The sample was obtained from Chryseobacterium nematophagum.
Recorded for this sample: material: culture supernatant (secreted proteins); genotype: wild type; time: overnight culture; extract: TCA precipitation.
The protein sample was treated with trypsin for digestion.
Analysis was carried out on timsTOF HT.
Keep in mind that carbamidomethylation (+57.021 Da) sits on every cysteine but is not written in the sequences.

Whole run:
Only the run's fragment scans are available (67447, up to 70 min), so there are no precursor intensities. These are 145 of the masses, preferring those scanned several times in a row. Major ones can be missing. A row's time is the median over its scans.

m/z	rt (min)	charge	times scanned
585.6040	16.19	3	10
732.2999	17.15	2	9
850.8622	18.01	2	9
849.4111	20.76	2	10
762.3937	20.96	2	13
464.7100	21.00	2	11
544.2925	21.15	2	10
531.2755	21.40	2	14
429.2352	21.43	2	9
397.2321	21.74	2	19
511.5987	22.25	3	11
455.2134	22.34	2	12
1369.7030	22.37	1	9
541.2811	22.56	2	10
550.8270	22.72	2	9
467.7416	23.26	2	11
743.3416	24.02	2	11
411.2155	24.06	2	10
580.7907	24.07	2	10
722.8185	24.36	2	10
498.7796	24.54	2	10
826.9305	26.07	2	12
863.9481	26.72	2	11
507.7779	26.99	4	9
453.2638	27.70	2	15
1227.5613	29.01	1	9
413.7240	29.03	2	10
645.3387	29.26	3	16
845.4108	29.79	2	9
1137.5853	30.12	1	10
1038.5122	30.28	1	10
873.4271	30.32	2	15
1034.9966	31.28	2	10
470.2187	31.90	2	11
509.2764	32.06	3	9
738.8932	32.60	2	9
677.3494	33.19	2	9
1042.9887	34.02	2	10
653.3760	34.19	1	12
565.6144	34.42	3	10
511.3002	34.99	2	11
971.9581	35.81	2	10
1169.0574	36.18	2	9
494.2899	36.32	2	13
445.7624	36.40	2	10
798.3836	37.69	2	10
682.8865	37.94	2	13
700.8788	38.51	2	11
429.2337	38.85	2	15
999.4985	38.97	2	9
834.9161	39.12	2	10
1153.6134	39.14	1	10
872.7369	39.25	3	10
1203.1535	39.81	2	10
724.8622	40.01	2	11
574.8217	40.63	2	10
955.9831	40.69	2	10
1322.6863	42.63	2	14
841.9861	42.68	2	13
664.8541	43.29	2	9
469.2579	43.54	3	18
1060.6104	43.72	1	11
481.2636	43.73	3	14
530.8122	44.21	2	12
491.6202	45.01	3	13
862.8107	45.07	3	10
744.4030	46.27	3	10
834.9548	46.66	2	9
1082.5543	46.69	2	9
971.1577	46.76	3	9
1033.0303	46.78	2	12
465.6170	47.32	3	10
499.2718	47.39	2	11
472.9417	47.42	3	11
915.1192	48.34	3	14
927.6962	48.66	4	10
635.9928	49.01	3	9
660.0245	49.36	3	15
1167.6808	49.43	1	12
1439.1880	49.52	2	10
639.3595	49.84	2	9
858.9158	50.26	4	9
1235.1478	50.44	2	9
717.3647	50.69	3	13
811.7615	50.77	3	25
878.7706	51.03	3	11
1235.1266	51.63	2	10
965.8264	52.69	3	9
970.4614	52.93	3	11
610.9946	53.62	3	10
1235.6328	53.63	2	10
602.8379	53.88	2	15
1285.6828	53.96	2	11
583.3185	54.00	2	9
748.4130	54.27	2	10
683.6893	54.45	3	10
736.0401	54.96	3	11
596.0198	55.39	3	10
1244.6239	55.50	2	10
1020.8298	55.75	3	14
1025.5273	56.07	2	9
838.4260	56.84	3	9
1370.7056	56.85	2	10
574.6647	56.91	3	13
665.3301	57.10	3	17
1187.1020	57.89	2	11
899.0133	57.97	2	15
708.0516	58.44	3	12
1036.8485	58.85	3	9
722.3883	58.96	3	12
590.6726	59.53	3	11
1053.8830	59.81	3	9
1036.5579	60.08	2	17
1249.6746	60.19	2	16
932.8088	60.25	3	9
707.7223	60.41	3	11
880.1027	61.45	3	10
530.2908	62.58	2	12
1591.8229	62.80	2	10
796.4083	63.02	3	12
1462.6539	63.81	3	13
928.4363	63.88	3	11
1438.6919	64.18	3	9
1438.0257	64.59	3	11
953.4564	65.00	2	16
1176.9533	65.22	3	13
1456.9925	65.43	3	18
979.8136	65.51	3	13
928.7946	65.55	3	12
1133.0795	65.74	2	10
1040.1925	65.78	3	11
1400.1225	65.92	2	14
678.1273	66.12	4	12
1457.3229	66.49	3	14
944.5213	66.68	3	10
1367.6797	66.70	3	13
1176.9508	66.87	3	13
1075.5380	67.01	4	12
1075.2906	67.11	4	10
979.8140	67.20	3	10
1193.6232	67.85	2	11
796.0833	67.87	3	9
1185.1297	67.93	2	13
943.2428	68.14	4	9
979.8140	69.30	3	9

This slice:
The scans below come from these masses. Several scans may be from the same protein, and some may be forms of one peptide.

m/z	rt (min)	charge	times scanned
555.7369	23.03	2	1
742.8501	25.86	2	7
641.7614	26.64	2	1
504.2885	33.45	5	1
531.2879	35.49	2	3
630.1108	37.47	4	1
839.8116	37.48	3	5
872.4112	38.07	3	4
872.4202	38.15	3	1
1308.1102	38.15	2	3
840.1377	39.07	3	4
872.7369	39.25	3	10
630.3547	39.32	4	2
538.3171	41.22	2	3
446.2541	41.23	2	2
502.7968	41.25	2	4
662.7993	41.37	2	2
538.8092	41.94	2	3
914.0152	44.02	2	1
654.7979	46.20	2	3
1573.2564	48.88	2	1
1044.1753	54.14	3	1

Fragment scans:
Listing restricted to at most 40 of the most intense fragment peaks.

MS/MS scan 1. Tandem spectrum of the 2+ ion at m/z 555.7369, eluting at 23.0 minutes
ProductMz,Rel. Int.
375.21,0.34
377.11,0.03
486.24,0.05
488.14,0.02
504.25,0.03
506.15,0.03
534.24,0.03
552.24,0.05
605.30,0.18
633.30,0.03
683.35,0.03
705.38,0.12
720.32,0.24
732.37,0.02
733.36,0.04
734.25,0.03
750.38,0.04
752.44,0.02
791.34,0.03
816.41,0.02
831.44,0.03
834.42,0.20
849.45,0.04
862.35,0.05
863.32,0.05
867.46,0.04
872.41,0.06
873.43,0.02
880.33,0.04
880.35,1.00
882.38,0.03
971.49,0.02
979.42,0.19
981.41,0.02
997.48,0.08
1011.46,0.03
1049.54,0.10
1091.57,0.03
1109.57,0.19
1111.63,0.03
Call: MVCDTEPMK, probability 99%
Peak identities: [(375.21, "y3"), (377.11, "CDT internal"), (486.24, "y4-H2O"), (504.25, "y4"), (506.15, "CDTE internal"), (605.30, "y5"), (720.32, "y6"), (862.35, "y7-H2O"), (863.32, "y7-NH3"), (880.35, "y7"), (979.42, "y8")]

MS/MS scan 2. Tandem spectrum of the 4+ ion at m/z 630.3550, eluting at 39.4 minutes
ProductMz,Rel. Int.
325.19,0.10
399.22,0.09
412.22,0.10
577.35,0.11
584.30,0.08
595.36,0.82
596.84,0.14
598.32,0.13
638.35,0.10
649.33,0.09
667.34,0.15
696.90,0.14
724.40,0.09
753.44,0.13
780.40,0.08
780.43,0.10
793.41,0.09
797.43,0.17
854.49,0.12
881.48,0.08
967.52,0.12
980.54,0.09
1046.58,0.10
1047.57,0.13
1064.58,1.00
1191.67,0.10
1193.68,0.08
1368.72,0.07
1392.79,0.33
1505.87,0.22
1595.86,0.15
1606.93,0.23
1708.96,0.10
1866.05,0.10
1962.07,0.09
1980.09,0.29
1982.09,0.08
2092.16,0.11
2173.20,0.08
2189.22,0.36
Call: TNIPINSATTLTVKPGLSN[Deamidated]PHTIK, probability 90%
Peak identities: [(325.19, "NIP internal"), (412.22, "PINS internal"), (577.35, "y5-H2O"), (584.30, "PINSAT internal"), (595.36, "y5"), (596.84, "y11^2"), (696.90, "y13^2"), (753.44, "y14^2"), (780.40, "y7-NH3"), (793.41, "b8-H2O"), (797.43, "y7"), (854.49, "y16^2"), (881.48, "y17-NH3^2"), (967.52, "y9"), (1046.58, "y10-H2O"), (1064.58, "y10"), (1392.79, "y13"), (1505.87, "y14"), (1606.93, "y15"), (1866.05, "y18"), (1962.07, "y19-H2O"), (1980.09, "y19"), (2173.20, "y21-NH3")]

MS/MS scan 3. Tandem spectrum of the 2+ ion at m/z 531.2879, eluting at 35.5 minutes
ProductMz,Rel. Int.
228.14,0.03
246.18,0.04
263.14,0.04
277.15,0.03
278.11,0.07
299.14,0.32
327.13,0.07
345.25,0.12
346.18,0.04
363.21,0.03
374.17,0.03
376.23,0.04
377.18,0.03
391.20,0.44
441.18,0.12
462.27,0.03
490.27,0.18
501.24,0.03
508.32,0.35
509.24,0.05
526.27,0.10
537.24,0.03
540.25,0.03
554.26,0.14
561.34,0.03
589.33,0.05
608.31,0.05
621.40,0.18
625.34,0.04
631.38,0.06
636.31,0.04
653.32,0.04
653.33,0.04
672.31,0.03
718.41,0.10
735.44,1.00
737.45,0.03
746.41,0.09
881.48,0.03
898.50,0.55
Call: YYNIYVVK, probability 99%
Peak identities: [(228.14, "NI internal"), (246.18, "y2"), (263.14, "YV internal"), (277.15, "IY internal"), (278.11, "YN internal"), (299.14, "a2"), (327.13, "b2"), (345.25, "y3"), (376.23, "IYV internal"), (391.20, "YNI internal"), (441.18, "b3"), (490.27, "NIYV internal"), (508.32, "y4"), (526.27, "a4"), (537.24, "b4-NH3"), (554.26, "b4"), (621.40, "y5"), (718.41, "y6-NH3"), (735.44, "y6"), (881.48, "y7-NH3"), (898.50, "y7")]

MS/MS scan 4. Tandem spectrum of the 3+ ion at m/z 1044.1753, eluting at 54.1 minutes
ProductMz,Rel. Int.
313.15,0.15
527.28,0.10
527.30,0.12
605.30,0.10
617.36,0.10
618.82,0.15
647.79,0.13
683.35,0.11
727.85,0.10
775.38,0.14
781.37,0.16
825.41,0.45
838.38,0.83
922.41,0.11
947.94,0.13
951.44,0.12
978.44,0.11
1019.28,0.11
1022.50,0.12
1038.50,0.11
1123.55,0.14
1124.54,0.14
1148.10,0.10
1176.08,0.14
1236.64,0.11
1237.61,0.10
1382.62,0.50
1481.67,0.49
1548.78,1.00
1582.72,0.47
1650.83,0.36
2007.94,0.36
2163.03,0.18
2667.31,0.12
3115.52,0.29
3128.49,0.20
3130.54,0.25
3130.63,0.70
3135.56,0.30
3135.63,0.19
Call: YIN[Deamidated]GGVDTTSSTNAVTPSQITALGMWDTTK, probability 80%
Peak identities: [(527.28, "PSQIT internal"), (605.30, "b6"), (618.82, "y11^2"), (781.37, "y6"), (825.41, "y15^2"), (838.38, "y7"), (922.41, "b9"), (951.44, "y8"), (1022.50, "y9"), (1038.50, "precursor-NH3^3"), (1123.55, "y10"), (1124.54, "y10 iso1"), (1236.64, "y11"), (1382.62, "b14"), (1481.67, "b15"), (1548.78, "y14"), (1582.72, "b16"), (2007.94, "b20"), (2163.03, "b22-NH3"), (2667.31, "b26")]

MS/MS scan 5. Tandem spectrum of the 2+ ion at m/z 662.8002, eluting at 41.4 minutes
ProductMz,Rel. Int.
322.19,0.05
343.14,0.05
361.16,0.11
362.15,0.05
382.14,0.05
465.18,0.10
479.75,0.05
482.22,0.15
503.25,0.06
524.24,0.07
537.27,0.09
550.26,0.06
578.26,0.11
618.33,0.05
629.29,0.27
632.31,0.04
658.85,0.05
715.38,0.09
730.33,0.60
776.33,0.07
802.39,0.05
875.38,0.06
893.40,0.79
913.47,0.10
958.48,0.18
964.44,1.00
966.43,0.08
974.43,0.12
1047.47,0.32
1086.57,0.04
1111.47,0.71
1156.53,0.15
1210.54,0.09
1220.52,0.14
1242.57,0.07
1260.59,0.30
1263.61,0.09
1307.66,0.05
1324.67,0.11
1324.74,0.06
Call: NVM[Oxidation]AYTFCFR, probability 99%
Peak identities: [(322.19, "y2"), (343.14, "b3-H2O"), (361.16, "b3"), (482.22, "y3"), (629.29, "y4"), (632.31, "b6-CH4SO"), (730.33, "y5"), (875.38, "y6-H2O"), (893.40, "y6"), (964.44, "y7"), (1047.47, "y8-CH4SO"), (1111.47, "y8"), (1210.54, "y9")]

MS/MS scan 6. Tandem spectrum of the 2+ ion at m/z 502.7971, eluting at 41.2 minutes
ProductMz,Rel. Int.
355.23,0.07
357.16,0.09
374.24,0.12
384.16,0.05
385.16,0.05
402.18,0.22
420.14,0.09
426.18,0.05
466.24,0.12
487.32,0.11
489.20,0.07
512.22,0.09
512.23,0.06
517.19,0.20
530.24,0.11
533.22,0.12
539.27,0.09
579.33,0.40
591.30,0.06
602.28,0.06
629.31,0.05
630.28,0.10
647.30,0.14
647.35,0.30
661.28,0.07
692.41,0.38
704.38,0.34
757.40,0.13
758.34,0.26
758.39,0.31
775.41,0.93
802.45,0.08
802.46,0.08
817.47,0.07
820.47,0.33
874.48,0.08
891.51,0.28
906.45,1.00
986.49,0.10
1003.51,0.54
Call: IAQLLQYR, probability 99%
Peak identities: [(466.24, "y3"), (579.33, "y4"), (692.41, "y5"), (820.47, "y6"), (874.48, "y7-NH3"), (891.51, "y7")]

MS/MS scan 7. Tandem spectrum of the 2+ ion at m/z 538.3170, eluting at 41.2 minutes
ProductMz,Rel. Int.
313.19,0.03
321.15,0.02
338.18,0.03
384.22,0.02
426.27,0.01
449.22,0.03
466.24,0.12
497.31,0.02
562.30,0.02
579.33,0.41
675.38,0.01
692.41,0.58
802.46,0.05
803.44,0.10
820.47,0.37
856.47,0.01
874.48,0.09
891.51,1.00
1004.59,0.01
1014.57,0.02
Compared with scan 6, this peptide measures about 71.04 Da heavier. Recurring here: scan 6's y3, y4, y5, y6 and y7.
Call: AIAQLLQYR, probability 99%
Peak identities: [(313.19, "IAQ internal"), (321.15, "y2-NH3"), (338.18, "y2"), (384.22, "b4"), (426.27, "IAQL internal"), (449.22, "y3-NH3"), (466.24, "y3"), (497.31, "b5"), (562.30, "y4-NH3"), (579.33, "y4"), (675.38, "y5-NH3"), (692.41, "y5"), (803.44, "y6-NH3"), (820.47, "y6"), (874.48, "y7-NH3"), (891.51, "y7"), (1004.59, "y8")]

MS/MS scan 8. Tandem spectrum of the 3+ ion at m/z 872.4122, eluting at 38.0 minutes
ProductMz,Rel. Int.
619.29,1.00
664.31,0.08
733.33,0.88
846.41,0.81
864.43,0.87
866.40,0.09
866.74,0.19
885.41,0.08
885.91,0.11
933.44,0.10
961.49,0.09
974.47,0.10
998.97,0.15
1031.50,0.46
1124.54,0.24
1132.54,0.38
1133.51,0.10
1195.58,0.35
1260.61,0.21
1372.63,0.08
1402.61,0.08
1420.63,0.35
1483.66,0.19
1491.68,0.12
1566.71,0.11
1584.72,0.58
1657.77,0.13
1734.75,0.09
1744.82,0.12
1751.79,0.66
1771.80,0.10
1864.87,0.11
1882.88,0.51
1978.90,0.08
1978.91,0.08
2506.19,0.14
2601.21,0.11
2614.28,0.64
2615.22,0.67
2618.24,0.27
Call: SLYHYSIPYACQTGQINPCTNK, probability 99%
Peak identities: [(619.29, "y5"), (664.31, "b5"), (733.33, "y6"), (846.41, "y7"), (864.43, "b7"), (866.40, "precursor-H2O^3"), (866.74, "precursor-H2O^3 iso1"), (885.41, "b15^2"), (885.91, "b15^2 iso1"), (933.44, "b16-NH3^2"), (961.49, "b8"), (974.47, "y8"), (998.97, "b17^2"), (1031.50, "y9"), (1124.54, "b9"), (1132.54, "y10"), (1195.58, "b10"), (1260.61, "y11"), (1402.61, "y12-H2O"), (1420.63, "y12"), (1483.66, "b12"), (1491.68, "y13"), (1566.71, "b13-H2O"), (1584.72, "b13"), (1734.75, "y15-NH3"), (1751.79, "y15"), (1864.87, "y16"), (1882.88, "b16"), (1978.91, "b17-H2O"), (2615.22, "precursor")]

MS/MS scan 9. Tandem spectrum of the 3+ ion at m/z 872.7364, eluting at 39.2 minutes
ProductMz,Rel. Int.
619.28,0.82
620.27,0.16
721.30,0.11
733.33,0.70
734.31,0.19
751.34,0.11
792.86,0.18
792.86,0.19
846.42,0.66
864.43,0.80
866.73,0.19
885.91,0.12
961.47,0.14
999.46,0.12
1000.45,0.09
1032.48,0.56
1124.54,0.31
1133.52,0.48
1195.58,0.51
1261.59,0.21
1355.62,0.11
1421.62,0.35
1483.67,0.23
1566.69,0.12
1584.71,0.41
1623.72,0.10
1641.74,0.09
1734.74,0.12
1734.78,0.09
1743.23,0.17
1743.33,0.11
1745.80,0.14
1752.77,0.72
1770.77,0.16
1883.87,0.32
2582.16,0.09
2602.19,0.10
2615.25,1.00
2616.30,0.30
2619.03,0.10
Compared with scan 8, the neutral mass is about 0.97 Da heavier. The peaks in common include scan 8's b8, b9, b10, b12, b13, y5, y6 and y7. Shifted by that mass, divided by the ion's charge: scan 8's b15^2 to 885.91, b16 to 1883.87, b17^2 to 999.46, y9 to 1032.48, y10 to 1133.52.
Call: SLYHYSIPYACQTGQ[Deamidated]INPCTNK, probability 65%; alternatively SLYHYSIPYACQTGQIN[Deamidated]PCTNK, probability 25%
Peak identities (first sequence): [(619.28, "y5"), (733.33, "y6"), (751.34, "b6"), (792.86, "b13^2"), (846.42, "y7"), (864.43, "b7"), (866.73, "precursor-H2O^3"), (885.91, "b15^2"), (961.47, "b8"), (999.46, "b17^2"), (1032.48, "y9"), (1124.54, "b9"), (1133.52, "y10"), (1195.58, "b10"), (1261.59, "y11"), (1355.62, "b11"), (1421.62, "y12"), (1483.67, "b12"), (1566.69, "b13-H2O"), (1584.71, "b13"), (1623.72, "b14-H2O"), (1641.74, "b14"), (1734.74, "y15-H2O"), (1752.77, "y15"), (1770.77, "b15"), (1883.87, "b16")]

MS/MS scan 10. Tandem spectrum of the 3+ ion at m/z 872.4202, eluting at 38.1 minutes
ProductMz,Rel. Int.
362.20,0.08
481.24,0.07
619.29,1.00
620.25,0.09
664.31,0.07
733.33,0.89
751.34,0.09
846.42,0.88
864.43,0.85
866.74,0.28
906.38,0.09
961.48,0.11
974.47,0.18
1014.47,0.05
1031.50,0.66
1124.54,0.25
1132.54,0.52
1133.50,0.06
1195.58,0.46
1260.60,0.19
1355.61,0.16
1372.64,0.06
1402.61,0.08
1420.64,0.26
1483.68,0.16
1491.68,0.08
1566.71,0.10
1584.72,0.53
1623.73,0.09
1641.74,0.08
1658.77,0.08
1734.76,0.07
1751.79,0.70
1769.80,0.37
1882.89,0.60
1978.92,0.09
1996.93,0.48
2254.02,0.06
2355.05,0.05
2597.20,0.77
Same precursor as scan 8 and at about the same time. Shared peaks include scan 8's y7, y8, y9, y10, y11, y12, y13 and y15.
Call: SLYHYSIPYACQTGQINPCTNK, probability 90%
Peak identities: [(362.20, "y3"), (481.24, "b8^2"), (619.29, "y5"), (620.25, "PYACQ internal"), (664.31, "b5"), (733.33, "y6"), (751.34, "b6"), (846.42, "y7"), (864.43, "b7"), (866.74, "precursor-NH3^3"), (961.48, "b8"), (974.47, "y8"), (1014.47, "y9-NH3"), (1031.50, "y9"), (1124.54, "b9"), (1132.54, "y10"), (1195.58, "b10"), (1260.60, "y11"), (1355.61, "b11"), (1402.61, "y12-H2O"), (1420.64, "y12"), (1483.68, "b12"), (1491.68, "y13"), (1566.71, "b13-H2O"), (1584.72, "b13"), (1623.73, "b14-H2O"), (1641.74, "b14"), (1734.76, "y15-NH3"), (1751.79, "y15"), (1769.80, "b15"), (1882.89, "b16"), (1978.92, "b17-H2O"), (1996.93, "b17"), (2254.02, "b19"), (2355.05, "b20")]

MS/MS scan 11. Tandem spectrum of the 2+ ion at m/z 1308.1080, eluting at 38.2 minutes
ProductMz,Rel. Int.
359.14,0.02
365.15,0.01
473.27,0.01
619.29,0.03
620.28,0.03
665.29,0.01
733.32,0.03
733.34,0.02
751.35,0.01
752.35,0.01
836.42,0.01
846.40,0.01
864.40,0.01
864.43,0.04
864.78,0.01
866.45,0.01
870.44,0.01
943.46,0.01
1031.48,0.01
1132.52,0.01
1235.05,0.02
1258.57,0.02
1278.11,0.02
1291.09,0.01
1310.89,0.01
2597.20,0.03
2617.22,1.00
The same neutral mass as scan 8, at another charge and at about the same time. Recurring here: scan 8's b7, y5, y6, y7, y9 and y10.
Call: SLYHYSIPYACQTGQINPCTNK, probability 90%
Peak identities: [(619.29, "y5"), (733.34, "y6"), (751.35, "b6"), (846.40, "y7"), (864.43, "b7"), (943.46, "b8-H2O"), (1031.48, "y9"), (1132.52, "y10"), (1235.05, "b21^2")]

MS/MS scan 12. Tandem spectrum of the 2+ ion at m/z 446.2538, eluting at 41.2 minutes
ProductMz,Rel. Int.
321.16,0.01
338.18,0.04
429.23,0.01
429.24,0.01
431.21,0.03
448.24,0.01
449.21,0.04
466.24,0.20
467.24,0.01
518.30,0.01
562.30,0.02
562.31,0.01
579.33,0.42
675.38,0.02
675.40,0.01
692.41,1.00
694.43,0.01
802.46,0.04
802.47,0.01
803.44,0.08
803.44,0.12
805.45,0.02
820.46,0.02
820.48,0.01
Relative to scan 6, the neutral mass is about 113.09 Da lighter. Shared peaks include that scan's y3, y4, y5 and y6.
Call: AQLLQYR, probability 99%
Peak identities: [(321.16, "y2-NH3"), (338.18, "y2"), (449.21, "y3-NH3"), (466.24, "y3"), (518.30, "LLQY internal"), (562.30, "y4-NH3"), (579.33, "y4"), (675.38, "y5-NH3"), (692.41, "y5"), (803.44, "y6-NH3"), (820.46, "y6")]

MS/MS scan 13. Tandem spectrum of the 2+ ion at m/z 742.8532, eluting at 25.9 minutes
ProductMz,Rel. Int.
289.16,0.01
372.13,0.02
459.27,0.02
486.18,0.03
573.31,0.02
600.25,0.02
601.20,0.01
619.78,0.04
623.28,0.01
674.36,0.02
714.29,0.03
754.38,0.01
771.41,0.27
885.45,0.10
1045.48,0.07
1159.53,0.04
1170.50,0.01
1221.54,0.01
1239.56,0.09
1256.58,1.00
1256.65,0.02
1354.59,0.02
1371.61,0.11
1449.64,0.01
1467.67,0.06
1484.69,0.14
Call: IDPNCNPTNGINR, probability 99%
Peak identities: [(289.16, "y2"), (372.13, "PNC internal"), (459.27, "y4"), (486.18, "PNCN internal"), (573.31, "y5"), (600.25, "b5"), (674.36, "y6"), (714.29, "b6"), (754.38, "y7-NH3"), (771.41, "y7"), (885.45, "y8"), (1045.48, "y9"), (1159.53, "y10"), (1239.56, "y11-NH3"), (1256.58, "y11"), (1354.59, "y12-NH3"), (1371.61, "y12"), (1484.69, "precursor")]

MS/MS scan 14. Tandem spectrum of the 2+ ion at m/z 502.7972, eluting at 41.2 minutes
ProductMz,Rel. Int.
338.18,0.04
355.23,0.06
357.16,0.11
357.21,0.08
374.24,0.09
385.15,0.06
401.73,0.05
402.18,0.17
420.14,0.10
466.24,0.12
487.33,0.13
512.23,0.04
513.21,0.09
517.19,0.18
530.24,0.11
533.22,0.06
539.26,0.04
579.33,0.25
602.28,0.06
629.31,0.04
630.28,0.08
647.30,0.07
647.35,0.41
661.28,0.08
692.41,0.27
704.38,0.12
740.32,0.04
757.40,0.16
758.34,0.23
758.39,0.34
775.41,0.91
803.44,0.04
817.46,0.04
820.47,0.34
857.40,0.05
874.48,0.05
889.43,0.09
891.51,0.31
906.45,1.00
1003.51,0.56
Same precursor as scan 6 and at about the same time. The peaks in common include scan 6's y3, y4, y5, y6 and y7.
Call: IAQLLQYR, probability 99%
Peak identities: [(338.18, "y2"), (466.24, "y3"), (579.33, "y4"), (692.41, "y5"), (803.44, "y6-NH3"), (820.47, "y6"), (874.48, "y7-NH3"), (891.51, "y7")]

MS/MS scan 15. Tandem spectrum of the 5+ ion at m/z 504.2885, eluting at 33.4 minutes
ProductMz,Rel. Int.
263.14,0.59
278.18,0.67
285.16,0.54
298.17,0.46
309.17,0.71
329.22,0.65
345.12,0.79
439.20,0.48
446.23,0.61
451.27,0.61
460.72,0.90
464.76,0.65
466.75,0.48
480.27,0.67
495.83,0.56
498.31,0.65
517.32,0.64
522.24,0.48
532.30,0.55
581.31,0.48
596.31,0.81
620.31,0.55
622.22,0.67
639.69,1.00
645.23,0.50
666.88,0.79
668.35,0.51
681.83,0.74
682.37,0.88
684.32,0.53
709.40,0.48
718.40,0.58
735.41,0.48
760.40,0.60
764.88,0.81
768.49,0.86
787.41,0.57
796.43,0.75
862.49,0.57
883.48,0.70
Call: TNIPINSATTLTVKPGLSNPHTIK, probability 60%
Peak identities: [(498.31, "y4"), (532.30, "y10^2"), (709.40, "y6"), (796.43, "y7")]

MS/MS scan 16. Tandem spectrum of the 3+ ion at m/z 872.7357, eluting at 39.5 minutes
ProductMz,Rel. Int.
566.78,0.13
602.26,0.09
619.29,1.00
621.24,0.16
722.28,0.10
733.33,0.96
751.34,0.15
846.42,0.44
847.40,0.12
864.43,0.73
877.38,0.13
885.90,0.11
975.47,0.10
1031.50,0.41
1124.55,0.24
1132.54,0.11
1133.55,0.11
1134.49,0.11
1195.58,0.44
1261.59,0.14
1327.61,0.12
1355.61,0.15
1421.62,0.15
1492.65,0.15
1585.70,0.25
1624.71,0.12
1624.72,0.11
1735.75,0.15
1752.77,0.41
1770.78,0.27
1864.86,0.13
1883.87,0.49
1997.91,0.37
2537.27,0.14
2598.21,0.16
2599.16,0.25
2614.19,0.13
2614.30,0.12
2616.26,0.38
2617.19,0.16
Compared with scan 10, this peptide measures about 0.95 Da heavier. Shared peaks include that scan's b9, b10, b11, y5, y6, y7, y9 and y10. Moved by the same mass: scan 10's b13 to 1585.70, b15 to 1770.78, b16 to 1883.87, b17 to 1997.91, y13 to 1492.65.
Call: SLYHYSIPYACQ[Deamidated]TGQINPCTNK, probability 90%
Peak identities: [(566.78, "y10^2"), (602.26, "y5-NH3"), (619.29, "y5"), (621.24, "PYACQ[Deamidated] internal"), (722.28, "PYACQ[Deamidated]T internal"), (733.33, "y6"), (751.34, "b6"), (846.42, "y7"), (864.43, "b7"), (877.38, "b15-NH3^2"), (885.90, "b15^2"), (1031.50, "y9"), (1124.55, "b9"), (1132.54, "y10"), (1133.55, "y10 iso1"), (1195.58, "b10"), (1261.59, "y11"), (1327.61, "a11"), (1355.61, "b11"), (1421.62, "y12"), (1492.65, "y13"), (1585.70, "b13"), (1624.71, "b14-H2O"), (1735.75, "y15-NH3"), (1752.77, "y15"), (1770.78, "b15"), (1883.87, "b16"), (1997.91, "b17")]

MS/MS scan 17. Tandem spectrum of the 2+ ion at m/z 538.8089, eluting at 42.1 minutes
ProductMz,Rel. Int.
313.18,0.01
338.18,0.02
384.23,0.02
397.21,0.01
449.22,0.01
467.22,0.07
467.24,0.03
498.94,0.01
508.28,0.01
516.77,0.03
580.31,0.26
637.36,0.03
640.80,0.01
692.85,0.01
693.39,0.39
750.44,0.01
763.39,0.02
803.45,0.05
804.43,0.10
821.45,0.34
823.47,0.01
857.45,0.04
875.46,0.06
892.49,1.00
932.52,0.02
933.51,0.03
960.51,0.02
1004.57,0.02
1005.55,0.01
Relative to scan 7, the neutral mass is about 0.98 Da heavier. The peaks in common include scan 7's b4 and y2. Shifted by that mass: that scan's y3 to 467.22, y4 to 580.31, y5 to 693.39, y6 to 821.45, y7 to 892.49.
Call: AIAQLLQ[Deamidated]YR, probability 99%
Peak identities: [(313.18, "IAQ internal"), (338.18, "y2"), (384.23, "b4"), (449.22, "y3-H2O"), (467.22, "y3"), (580.31, "y4"), (693.39, "y5"), (804.43, "y6-NH3"), (821.45, "y6"), (875.46, "y7-NH3"), (892.49, "y7")]

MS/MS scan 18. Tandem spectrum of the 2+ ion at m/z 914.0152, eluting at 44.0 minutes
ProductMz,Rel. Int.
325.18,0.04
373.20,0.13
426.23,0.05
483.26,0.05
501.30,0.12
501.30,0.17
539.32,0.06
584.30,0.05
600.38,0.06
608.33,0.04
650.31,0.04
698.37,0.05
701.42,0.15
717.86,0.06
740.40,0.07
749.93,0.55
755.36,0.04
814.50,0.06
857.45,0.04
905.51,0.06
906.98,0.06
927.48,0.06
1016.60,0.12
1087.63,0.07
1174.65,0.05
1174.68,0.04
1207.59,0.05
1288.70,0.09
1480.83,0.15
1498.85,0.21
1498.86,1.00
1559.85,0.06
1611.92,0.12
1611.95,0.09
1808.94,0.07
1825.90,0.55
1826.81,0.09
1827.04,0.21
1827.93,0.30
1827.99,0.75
Against scan 2, this peptide measures about 691.38 Da lighter. Shifted by that mass: scan 2's y10 to 373.20 (y4 here), y13 to 701.42 (y7 here), y14 to 814.50 (y8 here), y18 to 1174.68 (y12 here), y19 to 1288.70 (y13 here).
Call: TNIPINSATTLTVKPGLS, probability 99%
Peak identities: [(373.20, "y4"), (426.23, "b4"), (483.26, "PINSA internal"), (501.30, "y5"), (539.32, "b5"), (584.30, "PINSAT internal"), (600.38, "y6"), (701.42, "y7"), (740.40, "b7"), (749.93, "y15^2"), (814.50, "y8"), (905.51, "precursor-NH3^2"), (1016.60, "y10"), (1087.63, "y11"), (1174.68, "y12"), (1288.70, "y13"), (1480.83, "y15-H2O"), (1498.85, "y15"), (1611.92, "y16")]

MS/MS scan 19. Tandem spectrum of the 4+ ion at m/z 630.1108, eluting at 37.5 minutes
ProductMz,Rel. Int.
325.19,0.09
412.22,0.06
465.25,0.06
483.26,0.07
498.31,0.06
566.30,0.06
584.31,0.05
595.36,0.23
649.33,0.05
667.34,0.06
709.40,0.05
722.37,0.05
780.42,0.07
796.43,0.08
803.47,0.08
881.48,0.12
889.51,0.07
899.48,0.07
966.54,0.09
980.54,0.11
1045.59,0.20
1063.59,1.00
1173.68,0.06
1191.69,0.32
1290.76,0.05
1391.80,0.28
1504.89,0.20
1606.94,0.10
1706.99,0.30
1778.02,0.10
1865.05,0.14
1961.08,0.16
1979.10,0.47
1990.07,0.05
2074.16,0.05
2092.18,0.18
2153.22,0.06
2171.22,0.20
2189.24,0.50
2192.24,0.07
Relative to scan 2, this peptide measures about 0.98 Da lighter. Shared peaks include that scan's y5. Moved by the same mass: that scan's y7 to 796.43, y9 to 966.54, y10 to 1063.59, y13 to 1391.80, y14 to 1504.89.
Call: TNIPINSATTLTVKPGLSNPHTIK, probability 99%
Peak identities: [(325.19, "NIP internal"), (412.22, "PINS internal"), (483.26, "PINSA internal"), (498.31, "y4"), (566.30, "PGLSNP internal"), (584.31, "PINSAT internal"), (595.36, "y5"), (709.40, "y6"), (796.43, "y7"), (803.47, "y15^2"), (889.51, "y17^2"), (966.54, "y9"), (1045.59, "y10-H2O"), (1063.59, "y10"), (1173.68, "y11-H2O"), (1191.69, "y11"), (1290.76, "y12"), (1391.80, "y13"), (1504.89, "y14"), (1706.99, "y16"), (1778.02, "y17"), (1865.05, "y18"), (1961.08, "y19-H2O"), (1979.10, "y19"), (2074.16, "y20-H2O"), (2092.18, "y20"), (2171.22, "y21-H2O"), (2189.24, "y21")]

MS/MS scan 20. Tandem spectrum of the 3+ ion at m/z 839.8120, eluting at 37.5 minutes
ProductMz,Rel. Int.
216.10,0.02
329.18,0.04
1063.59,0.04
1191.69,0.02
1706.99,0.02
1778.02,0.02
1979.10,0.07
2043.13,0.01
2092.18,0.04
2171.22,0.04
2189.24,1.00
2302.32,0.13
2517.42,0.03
Same neutral mass as scan 19, at another charge and at about the same time. Shared peaks include that scan's y10, y11, y16, y17, y19, y20 and y21.
Call: TNIPINSATTLTVKPGLSNPHTIK, probability 90%
Peak identities: [(216.10, "b2"), (329.18, "b3"), (1063.59, "y10"), (1191.69, "y11"), (1706.99, "y16"), (1778.02, "y17"), (1979.10, "y19"), (2092.18, "y20"), (2171.22, "y21-H2O"), (2189.24, "y21"), (2302.32, "y22"), (2517.42, "precursor")]

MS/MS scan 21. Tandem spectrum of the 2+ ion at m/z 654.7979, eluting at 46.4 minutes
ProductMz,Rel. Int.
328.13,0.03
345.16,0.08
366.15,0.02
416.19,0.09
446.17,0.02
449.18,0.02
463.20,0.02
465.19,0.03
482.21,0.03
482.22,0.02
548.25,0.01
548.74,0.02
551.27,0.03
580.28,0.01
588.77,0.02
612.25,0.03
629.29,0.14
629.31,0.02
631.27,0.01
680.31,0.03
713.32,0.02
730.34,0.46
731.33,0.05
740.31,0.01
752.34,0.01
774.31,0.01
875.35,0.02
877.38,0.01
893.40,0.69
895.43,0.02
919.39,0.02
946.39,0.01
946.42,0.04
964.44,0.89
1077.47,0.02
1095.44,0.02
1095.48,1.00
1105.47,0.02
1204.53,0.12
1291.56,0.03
Relative to scan 5, the neutral mass is about 16.00 Da lighter. Shared peaks include that scan's y3, y4, y5, y6 and y7. Shifted by that mass: scan 5's b3 to 345.16, y8 to 1095.48.
Call: NVMAYTFCFR, probability 99%
Peak identities: [(328.13, "b3-NH3"), (345.16, "b3"), (366.15, "MAY internal"), (416.19, "b4"), (465.19, "y3-NH3"), (482.21, "y3"), (588.77, "y9-H2O^2"), (629.29, "y4"), (680.31, "b6"), (730.34, "y5"), (893.40, "y6"), (946.42, "y7-H2O"), (964.44, "y7"), (1077.47, "y8-H2O"), (1095.48, "y8")]

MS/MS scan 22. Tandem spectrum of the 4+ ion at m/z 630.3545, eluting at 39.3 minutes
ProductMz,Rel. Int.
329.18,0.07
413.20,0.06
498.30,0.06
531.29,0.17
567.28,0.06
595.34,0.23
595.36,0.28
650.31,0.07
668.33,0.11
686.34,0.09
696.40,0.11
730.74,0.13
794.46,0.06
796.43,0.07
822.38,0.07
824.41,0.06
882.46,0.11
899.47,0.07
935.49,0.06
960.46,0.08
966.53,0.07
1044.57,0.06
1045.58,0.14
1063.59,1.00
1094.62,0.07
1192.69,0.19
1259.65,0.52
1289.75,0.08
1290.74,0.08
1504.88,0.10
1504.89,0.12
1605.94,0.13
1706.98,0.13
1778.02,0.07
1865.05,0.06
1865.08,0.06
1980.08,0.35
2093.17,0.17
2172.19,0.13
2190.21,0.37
Compared with scan 20, the neutral mass is about 0.97 Da heavier. Recurring here: that scan's b3, y10, y16 and y17. Shifted by that mass: scan 20's y19 to 1980.08, y20 to 2093.17, y21 to 2190.21.
Call: TNIPIN[Deamidated]SATTLTVKPGLSNPHTIK, probability 65%; alternatively TNIPINSATTLTVKPGLSNPHTIK picked at isotope +1, probability 20%
Peak identities (first sequence): [(329.18, "b3"), (413.20, "PIN[Deamidated]S internal"), (498.30, "y4"), (595.36, "y5"), (696.40, "y13^2"), (730.74, "y21^3"), (794.46, "y15-H2O^2"), (796.43, "y7"), (966.53, "y9"), (1045.58, "y10-H2O"), (1063.59, "y10"), (1290.74, "y12"), (1504.89, "y14"), (1605.94, "y15"), (1706.98, "y16"), (1778.02, "y17"), (1865.05, "y18"), (1980.08, "y19"), (2093.17, "y20"), (2172.19, "y21-H2O"), (2190.21, "y21")]

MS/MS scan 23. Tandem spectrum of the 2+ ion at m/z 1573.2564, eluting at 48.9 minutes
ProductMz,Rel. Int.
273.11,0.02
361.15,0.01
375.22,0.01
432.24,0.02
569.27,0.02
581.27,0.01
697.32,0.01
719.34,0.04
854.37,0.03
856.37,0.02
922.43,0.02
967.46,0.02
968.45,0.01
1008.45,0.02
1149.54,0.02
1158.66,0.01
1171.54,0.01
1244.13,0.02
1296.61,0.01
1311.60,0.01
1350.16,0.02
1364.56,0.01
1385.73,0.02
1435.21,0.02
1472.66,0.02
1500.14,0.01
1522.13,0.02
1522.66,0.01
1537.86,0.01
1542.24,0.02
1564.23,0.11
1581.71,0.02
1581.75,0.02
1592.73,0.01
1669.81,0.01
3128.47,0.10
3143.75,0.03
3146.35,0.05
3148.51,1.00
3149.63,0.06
Call: YINGGVDTTSSTNAVTPSQITALGM[Oxidation]WDTTK, probability 60%
Peak identities: [(719.34, "b7"), (854.37, "y7"), (967.46, "y8"), (1008.45, "b10"), (1435.21, "y28^2"), (1564.23, "precursor-H2O^2"), (1581.75, "b16")]

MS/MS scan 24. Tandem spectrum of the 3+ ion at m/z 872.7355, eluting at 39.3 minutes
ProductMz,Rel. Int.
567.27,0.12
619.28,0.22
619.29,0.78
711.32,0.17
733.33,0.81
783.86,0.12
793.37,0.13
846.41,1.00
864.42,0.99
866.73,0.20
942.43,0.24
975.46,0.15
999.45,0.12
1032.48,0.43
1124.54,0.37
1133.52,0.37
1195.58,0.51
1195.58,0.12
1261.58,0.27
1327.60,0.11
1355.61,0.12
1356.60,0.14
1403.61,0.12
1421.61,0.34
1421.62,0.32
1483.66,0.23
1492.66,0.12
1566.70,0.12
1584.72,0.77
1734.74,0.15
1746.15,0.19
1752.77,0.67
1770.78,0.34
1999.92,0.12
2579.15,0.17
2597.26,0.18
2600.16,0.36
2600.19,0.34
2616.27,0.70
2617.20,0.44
The same precursor as scan 16 and at about the same time. A modification may sit on another residue here, which would move the fragments between the two sites. Shared peaks include scan 16's b15, y5, y6, y7, y11, y12, y13 and y15.
Call: SLYHYSIPYACQTGQ[Deamidated]INPCTNK, probability 90%
Peak identities: [(567.27, "y10^2"), (619.29, "y5"), (711.32, "y12^2"), (733.33, "y6"), (783.86, "b13-H2O^2"), (846.41, "y7"), (864.42, "b7"), (866.73, "precursor-H2O^3"), (942.43, "b16^2"), (975.46, "y8"), (999.45, "b17^2"), (1032.48, "y9"), (1124.54, "b9"), (1133.52, "y10"), (1195.58, "b10"), (1261.58, "y11"), (1355.61, "b11"), (1403.61, "y12-H2O"), (1421.61, "y12"), (1483.66, "b12"), (1492.66, "y13"), (1566.70, "b13-H2O"), (1584.72, "b13"), (1734.74, "y15-H2O"), (1752.77, "y15"), (1770.78, "b15")]

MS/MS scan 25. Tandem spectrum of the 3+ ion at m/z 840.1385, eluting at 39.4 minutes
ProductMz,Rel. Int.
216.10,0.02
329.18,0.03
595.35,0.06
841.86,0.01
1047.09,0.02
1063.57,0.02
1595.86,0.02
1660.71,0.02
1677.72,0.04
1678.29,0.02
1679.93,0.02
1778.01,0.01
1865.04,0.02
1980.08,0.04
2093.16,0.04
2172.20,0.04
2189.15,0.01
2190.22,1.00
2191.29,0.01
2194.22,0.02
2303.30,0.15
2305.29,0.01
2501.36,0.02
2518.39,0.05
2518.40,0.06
Relative to scan 20, the neutral mass is about 0.98 Da heavier. The peaks in common include that scan's b2, b3, y10 and y17. Moved by the same mass: scan 20's y19 to 1980.08, y20 to 2093.16, y21 to 2190.22, y22 to 2303.30.
Call: TNIPIN[Deamidated]SATTLTVKPGLSNPHTIK, probability 85%
Peak identities: [(216.10, "b2"), (329.18, "b3"), (595.35, "y5"), (1047.09, "y20^2"), (1063.57, "y10"), (1778.01, "y17"), (1865.04, "y18"), (1980.08, "y19"), (2093.16, "y20"), (2172.20, "y21-H2O"), (2190.22, "y21"), (2303.30, "y22"), (2518.39, "precursor")]

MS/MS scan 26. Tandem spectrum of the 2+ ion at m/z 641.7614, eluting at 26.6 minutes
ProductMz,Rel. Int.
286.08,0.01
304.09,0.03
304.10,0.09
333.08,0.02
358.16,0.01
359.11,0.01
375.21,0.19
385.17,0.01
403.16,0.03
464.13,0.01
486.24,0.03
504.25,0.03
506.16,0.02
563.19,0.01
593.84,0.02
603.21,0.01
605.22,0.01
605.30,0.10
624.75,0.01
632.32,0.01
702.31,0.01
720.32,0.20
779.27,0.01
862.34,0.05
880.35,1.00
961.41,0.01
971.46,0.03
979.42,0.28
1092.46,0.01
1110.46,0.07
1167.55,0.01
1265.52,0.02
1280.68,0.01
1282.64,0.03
Relative to scan 1, the neutral mass is about 172.05 Da heavier. Shared peaks include scan 1's y3, y4, y5, y6, y7 and y8.
Call: GDMVCDTEPMK, probability 99%
Peak identities: [(286.08, "b3-H2O"), (304.10, "b3"), (375.21, "y3"), (403.16, "b4"), (486.24, "y4-H2O"), (504.25, "y4"), (506.16, "CDTE internal"), (563.19, "b5"), (605.30, "y5"), (702.31, "y6-H2O"), (720.32, "y6"), (779.27, "b7"), (862.34, "y7-H2O"), (880.35, "y7"), (961.41, "y8-H2O"), (979.42, "y8"), (1092.46, "y9-H2O"), (1110.46, "y9")]

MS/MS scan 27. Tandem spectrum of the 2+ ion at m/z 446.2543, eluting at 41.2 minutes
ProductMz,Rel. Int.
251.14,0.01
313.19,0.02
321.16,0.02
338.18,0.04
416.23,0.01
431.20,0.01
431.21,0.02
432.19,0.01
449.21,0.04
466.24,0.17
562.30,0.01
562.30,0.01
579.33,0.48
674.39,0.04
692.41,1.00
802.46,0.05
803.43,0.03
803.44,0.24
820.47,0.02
Same precursor as scan 12 and at about the same time. Shared peaks include that scan's y2, y3, y4, y5 and y6.
Call: AQLLQYR, probability 99%
Peak identities: [(313.19, "b3"), (321.16, "y2-NH3"), (338.18, "y2"), (449.21, "y3-NH3"), (466.24, "y3"), (562.30, "y4-NH3"), (579.33, "y4"), (692.41, "y5"), (803.44, "y6-NH3"), (820.47, "y6")]

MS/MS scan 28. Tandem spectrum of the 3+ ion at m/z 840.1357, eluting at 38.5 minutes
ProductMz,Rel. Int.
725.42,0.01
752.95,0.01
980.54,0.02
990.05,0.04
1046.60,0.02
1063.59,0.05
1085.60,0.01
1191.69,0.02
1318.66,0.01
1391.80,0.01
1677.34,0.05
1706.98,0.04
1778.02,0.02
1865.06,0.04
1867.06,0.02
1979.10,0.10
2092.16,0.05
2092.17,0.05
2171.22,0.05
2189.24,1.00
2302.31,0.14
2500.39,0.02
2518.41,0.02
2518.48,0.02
The same precursor as scan 25. A modification may sit on another residue here, which would move the fragments between the two sites. The peaks in common include that scan's y10, y17 and y18.
Call: TN[Deamidated]IPINSATTLTVKPGLSNPHTIK, probability 60%; alternatively TNIPINSATTLTVKPGLSNPHTIK picked at isotope +1, probability 25%
Peak identities (first sequence): [(752.95, "y14^2"), (990.05, "y19^2"), (1046.60, "y20^2"), (1063.59, "y10"), (1191.69, "y11"), (1391.80, "y13"), (1706.98, "y16"), (1778.02, "y17"), (1865.06, "y18"), (1979.10, "y19"), (2092.17, "y20"), (2171.22, "y21-H2O"), (2189.24, "y21"), (2302.31, "y22"), (2518.41, "precursor")]

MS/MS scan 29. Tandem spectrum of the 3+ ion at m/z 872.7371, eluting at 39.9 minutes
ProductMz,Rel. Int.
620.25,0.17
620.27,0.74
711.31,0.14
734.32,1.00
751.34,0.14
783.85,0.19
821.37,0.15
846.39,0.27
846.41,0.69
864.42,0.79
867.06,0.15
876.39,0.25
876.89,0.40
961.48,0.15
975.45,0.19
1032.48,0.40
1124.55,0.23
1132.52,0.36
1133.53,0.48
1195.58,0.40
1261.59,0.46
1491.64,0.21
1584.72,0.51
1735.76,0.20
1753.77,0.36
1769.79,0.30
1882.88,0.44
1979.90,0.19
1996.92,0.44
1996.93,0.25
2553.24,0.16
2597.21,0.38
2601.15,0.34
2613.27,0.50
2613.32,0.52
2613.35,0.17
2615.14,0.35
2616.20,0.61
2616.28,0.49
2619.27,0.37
Same precursor as scan 16 and at about the same time. A modification may sit on another residue here, which would move the fragments between the two sites. The peaks in common include that scan's b6, b7, b9, b10 and y11.
Call: SLYHYSIPYACQTGQINPCTN[Deamidated]K, probability 95%
Peak identities: [(620.25, "PYACQ internal"), (620.27, "y5"), (711.31, "y12^2"), (734.32, "y6"), (751.34, "b6"), (783.85, "b13-H2O^2"), (821.37, "b14^2"), (846.41, "b7-H2O"), (864.42, "b7"), (867.06, "precursor-NH3^3"), (876.39, "b15-H2O^2"), (876.89, "y15^2"), (961.48, "b8"), (975.45, "y8"), (1032.48, "y9"), (1124.55, "b9"), (1133.53, "y10"), (1195.58, "b10"), (1261.59, "y11"), (1584.72, "b13"), (1735.76, "y15-NH3"), (1769.79, "b15"), (1882.88, "b16"), (1979.90, "b17-NH3"), (1996.92, "b17"), (2616.20, "precursor")]

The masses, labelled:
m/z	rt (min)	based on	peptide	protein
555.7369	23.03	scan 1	MVCDTEPMK	Uncharacterized protein (A0A3M7L5L1)
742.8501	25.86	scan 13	IDPNCNPTNGINR	Uncharacterized protein (A0A3M7L5L1)
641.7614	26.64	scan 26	GDMVCDTEPMK	Uncharacterized protein (A0A3M7L5L1)
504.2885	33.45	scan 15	TNIPINSATTLTVKPGLSNPHTIK (uncertain)	Uncharacterized protein (A0A3M7L5L1), if the peptide is right
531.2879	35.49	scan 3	YYNIYVVK	Uncharacterized protein (A0A3M7L5L1)
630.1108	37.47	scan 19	TNIPINSATTLTVKPGLSNPHTIK	Uncharacterized protein (A0A3M7L5L1)
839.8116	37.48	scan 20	TNIPINSATTLTVKPGLSNPHTIK	Uncharacterized protein (A0A3M7L5L1)
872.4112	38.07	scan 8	SLYHYSIPYACQTGQINPCTNK	Uncharacterized protein (A0A3M7L5L1)
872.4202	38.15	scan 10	SLYHYSIPYACQTGQINPCTNK	Uncharacterized protein (A0A3M7L5L1)
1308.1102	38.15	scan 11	SLYHYSIPYACQTGQINPCTNK	Uncharacterized protein (A0A3M7L5L1)
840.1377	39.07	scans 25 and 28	TNIPIN[Deamidated]SATTLTVKPGLSNPHTIK	Uncharacterized protein (A0A3M7L5L1)
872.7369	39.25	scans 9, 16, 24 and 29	SLYHYSIPYACQTGQINPCTN[Deamidated]K	Uncharacterized protein (A0A3M7L5L1)
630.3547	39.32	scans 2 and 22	TNIPINSATTLTVKPGLSN[Deamidated]PHTIK	Uncharacterized protein (A0A3M7L5L1)
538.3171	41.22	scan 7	AIAQLLQYR	Uncharacterized protein (A0A3M7L5L1)
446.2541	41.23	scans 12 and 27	AQLLQYR	Uncharacterized protein (A0A3M7L5L1)
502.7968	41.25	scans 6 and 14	IAQLLQYR	Uncharacterized protein (A0A3M7L5L1)
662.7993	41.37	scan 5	NVM[Oxidation]AYTFCFR	Uncharacterized protein (A0A3M7L5L1)
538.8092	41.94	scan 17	AIAQLLQ[Deamidated]YR	Uncharacterized protein (A0A3M7L5L1)
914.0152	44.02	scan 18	TNIPINSATTLTVKPGLS	Uncharacterized protein (A0A3M7L5L1)
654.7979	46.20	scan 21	NVMAYTFCFR	Uncharacterized protein (A0A3M7L5L1)
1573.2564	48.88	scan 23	YINGGVDTTSSTNAVTPSQITALGM[Oxidation]WDTTK (uncertain)	Uncharacterized protein (A0A3M7L5L1), if the peptide is right
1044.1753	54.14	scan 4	YIN[Deamidated]GGVDTTSSTNAVTPSQITALGMWDTTK (uncertain)	Uncharacterized protein (A0A3M7L5L1), if the peptide is right

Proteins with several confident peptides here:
- Scans 1, 2, 3, 5, 6, 7, 8, 9, 10, 11, 12, 13, 14, 16, 17, 18, 19, 20, 21, 22, 24, 25, 26, 27, 28 and 29: 11 peptides of Uncharacterized protein (D1632_17050, A0A3M7L5L1). These scans cover residues 135-147, 186-193, 264-296, 304-313, 324-332 and 408-431 of its 530 residues. Scans 4, 15 and 23 may belong here too.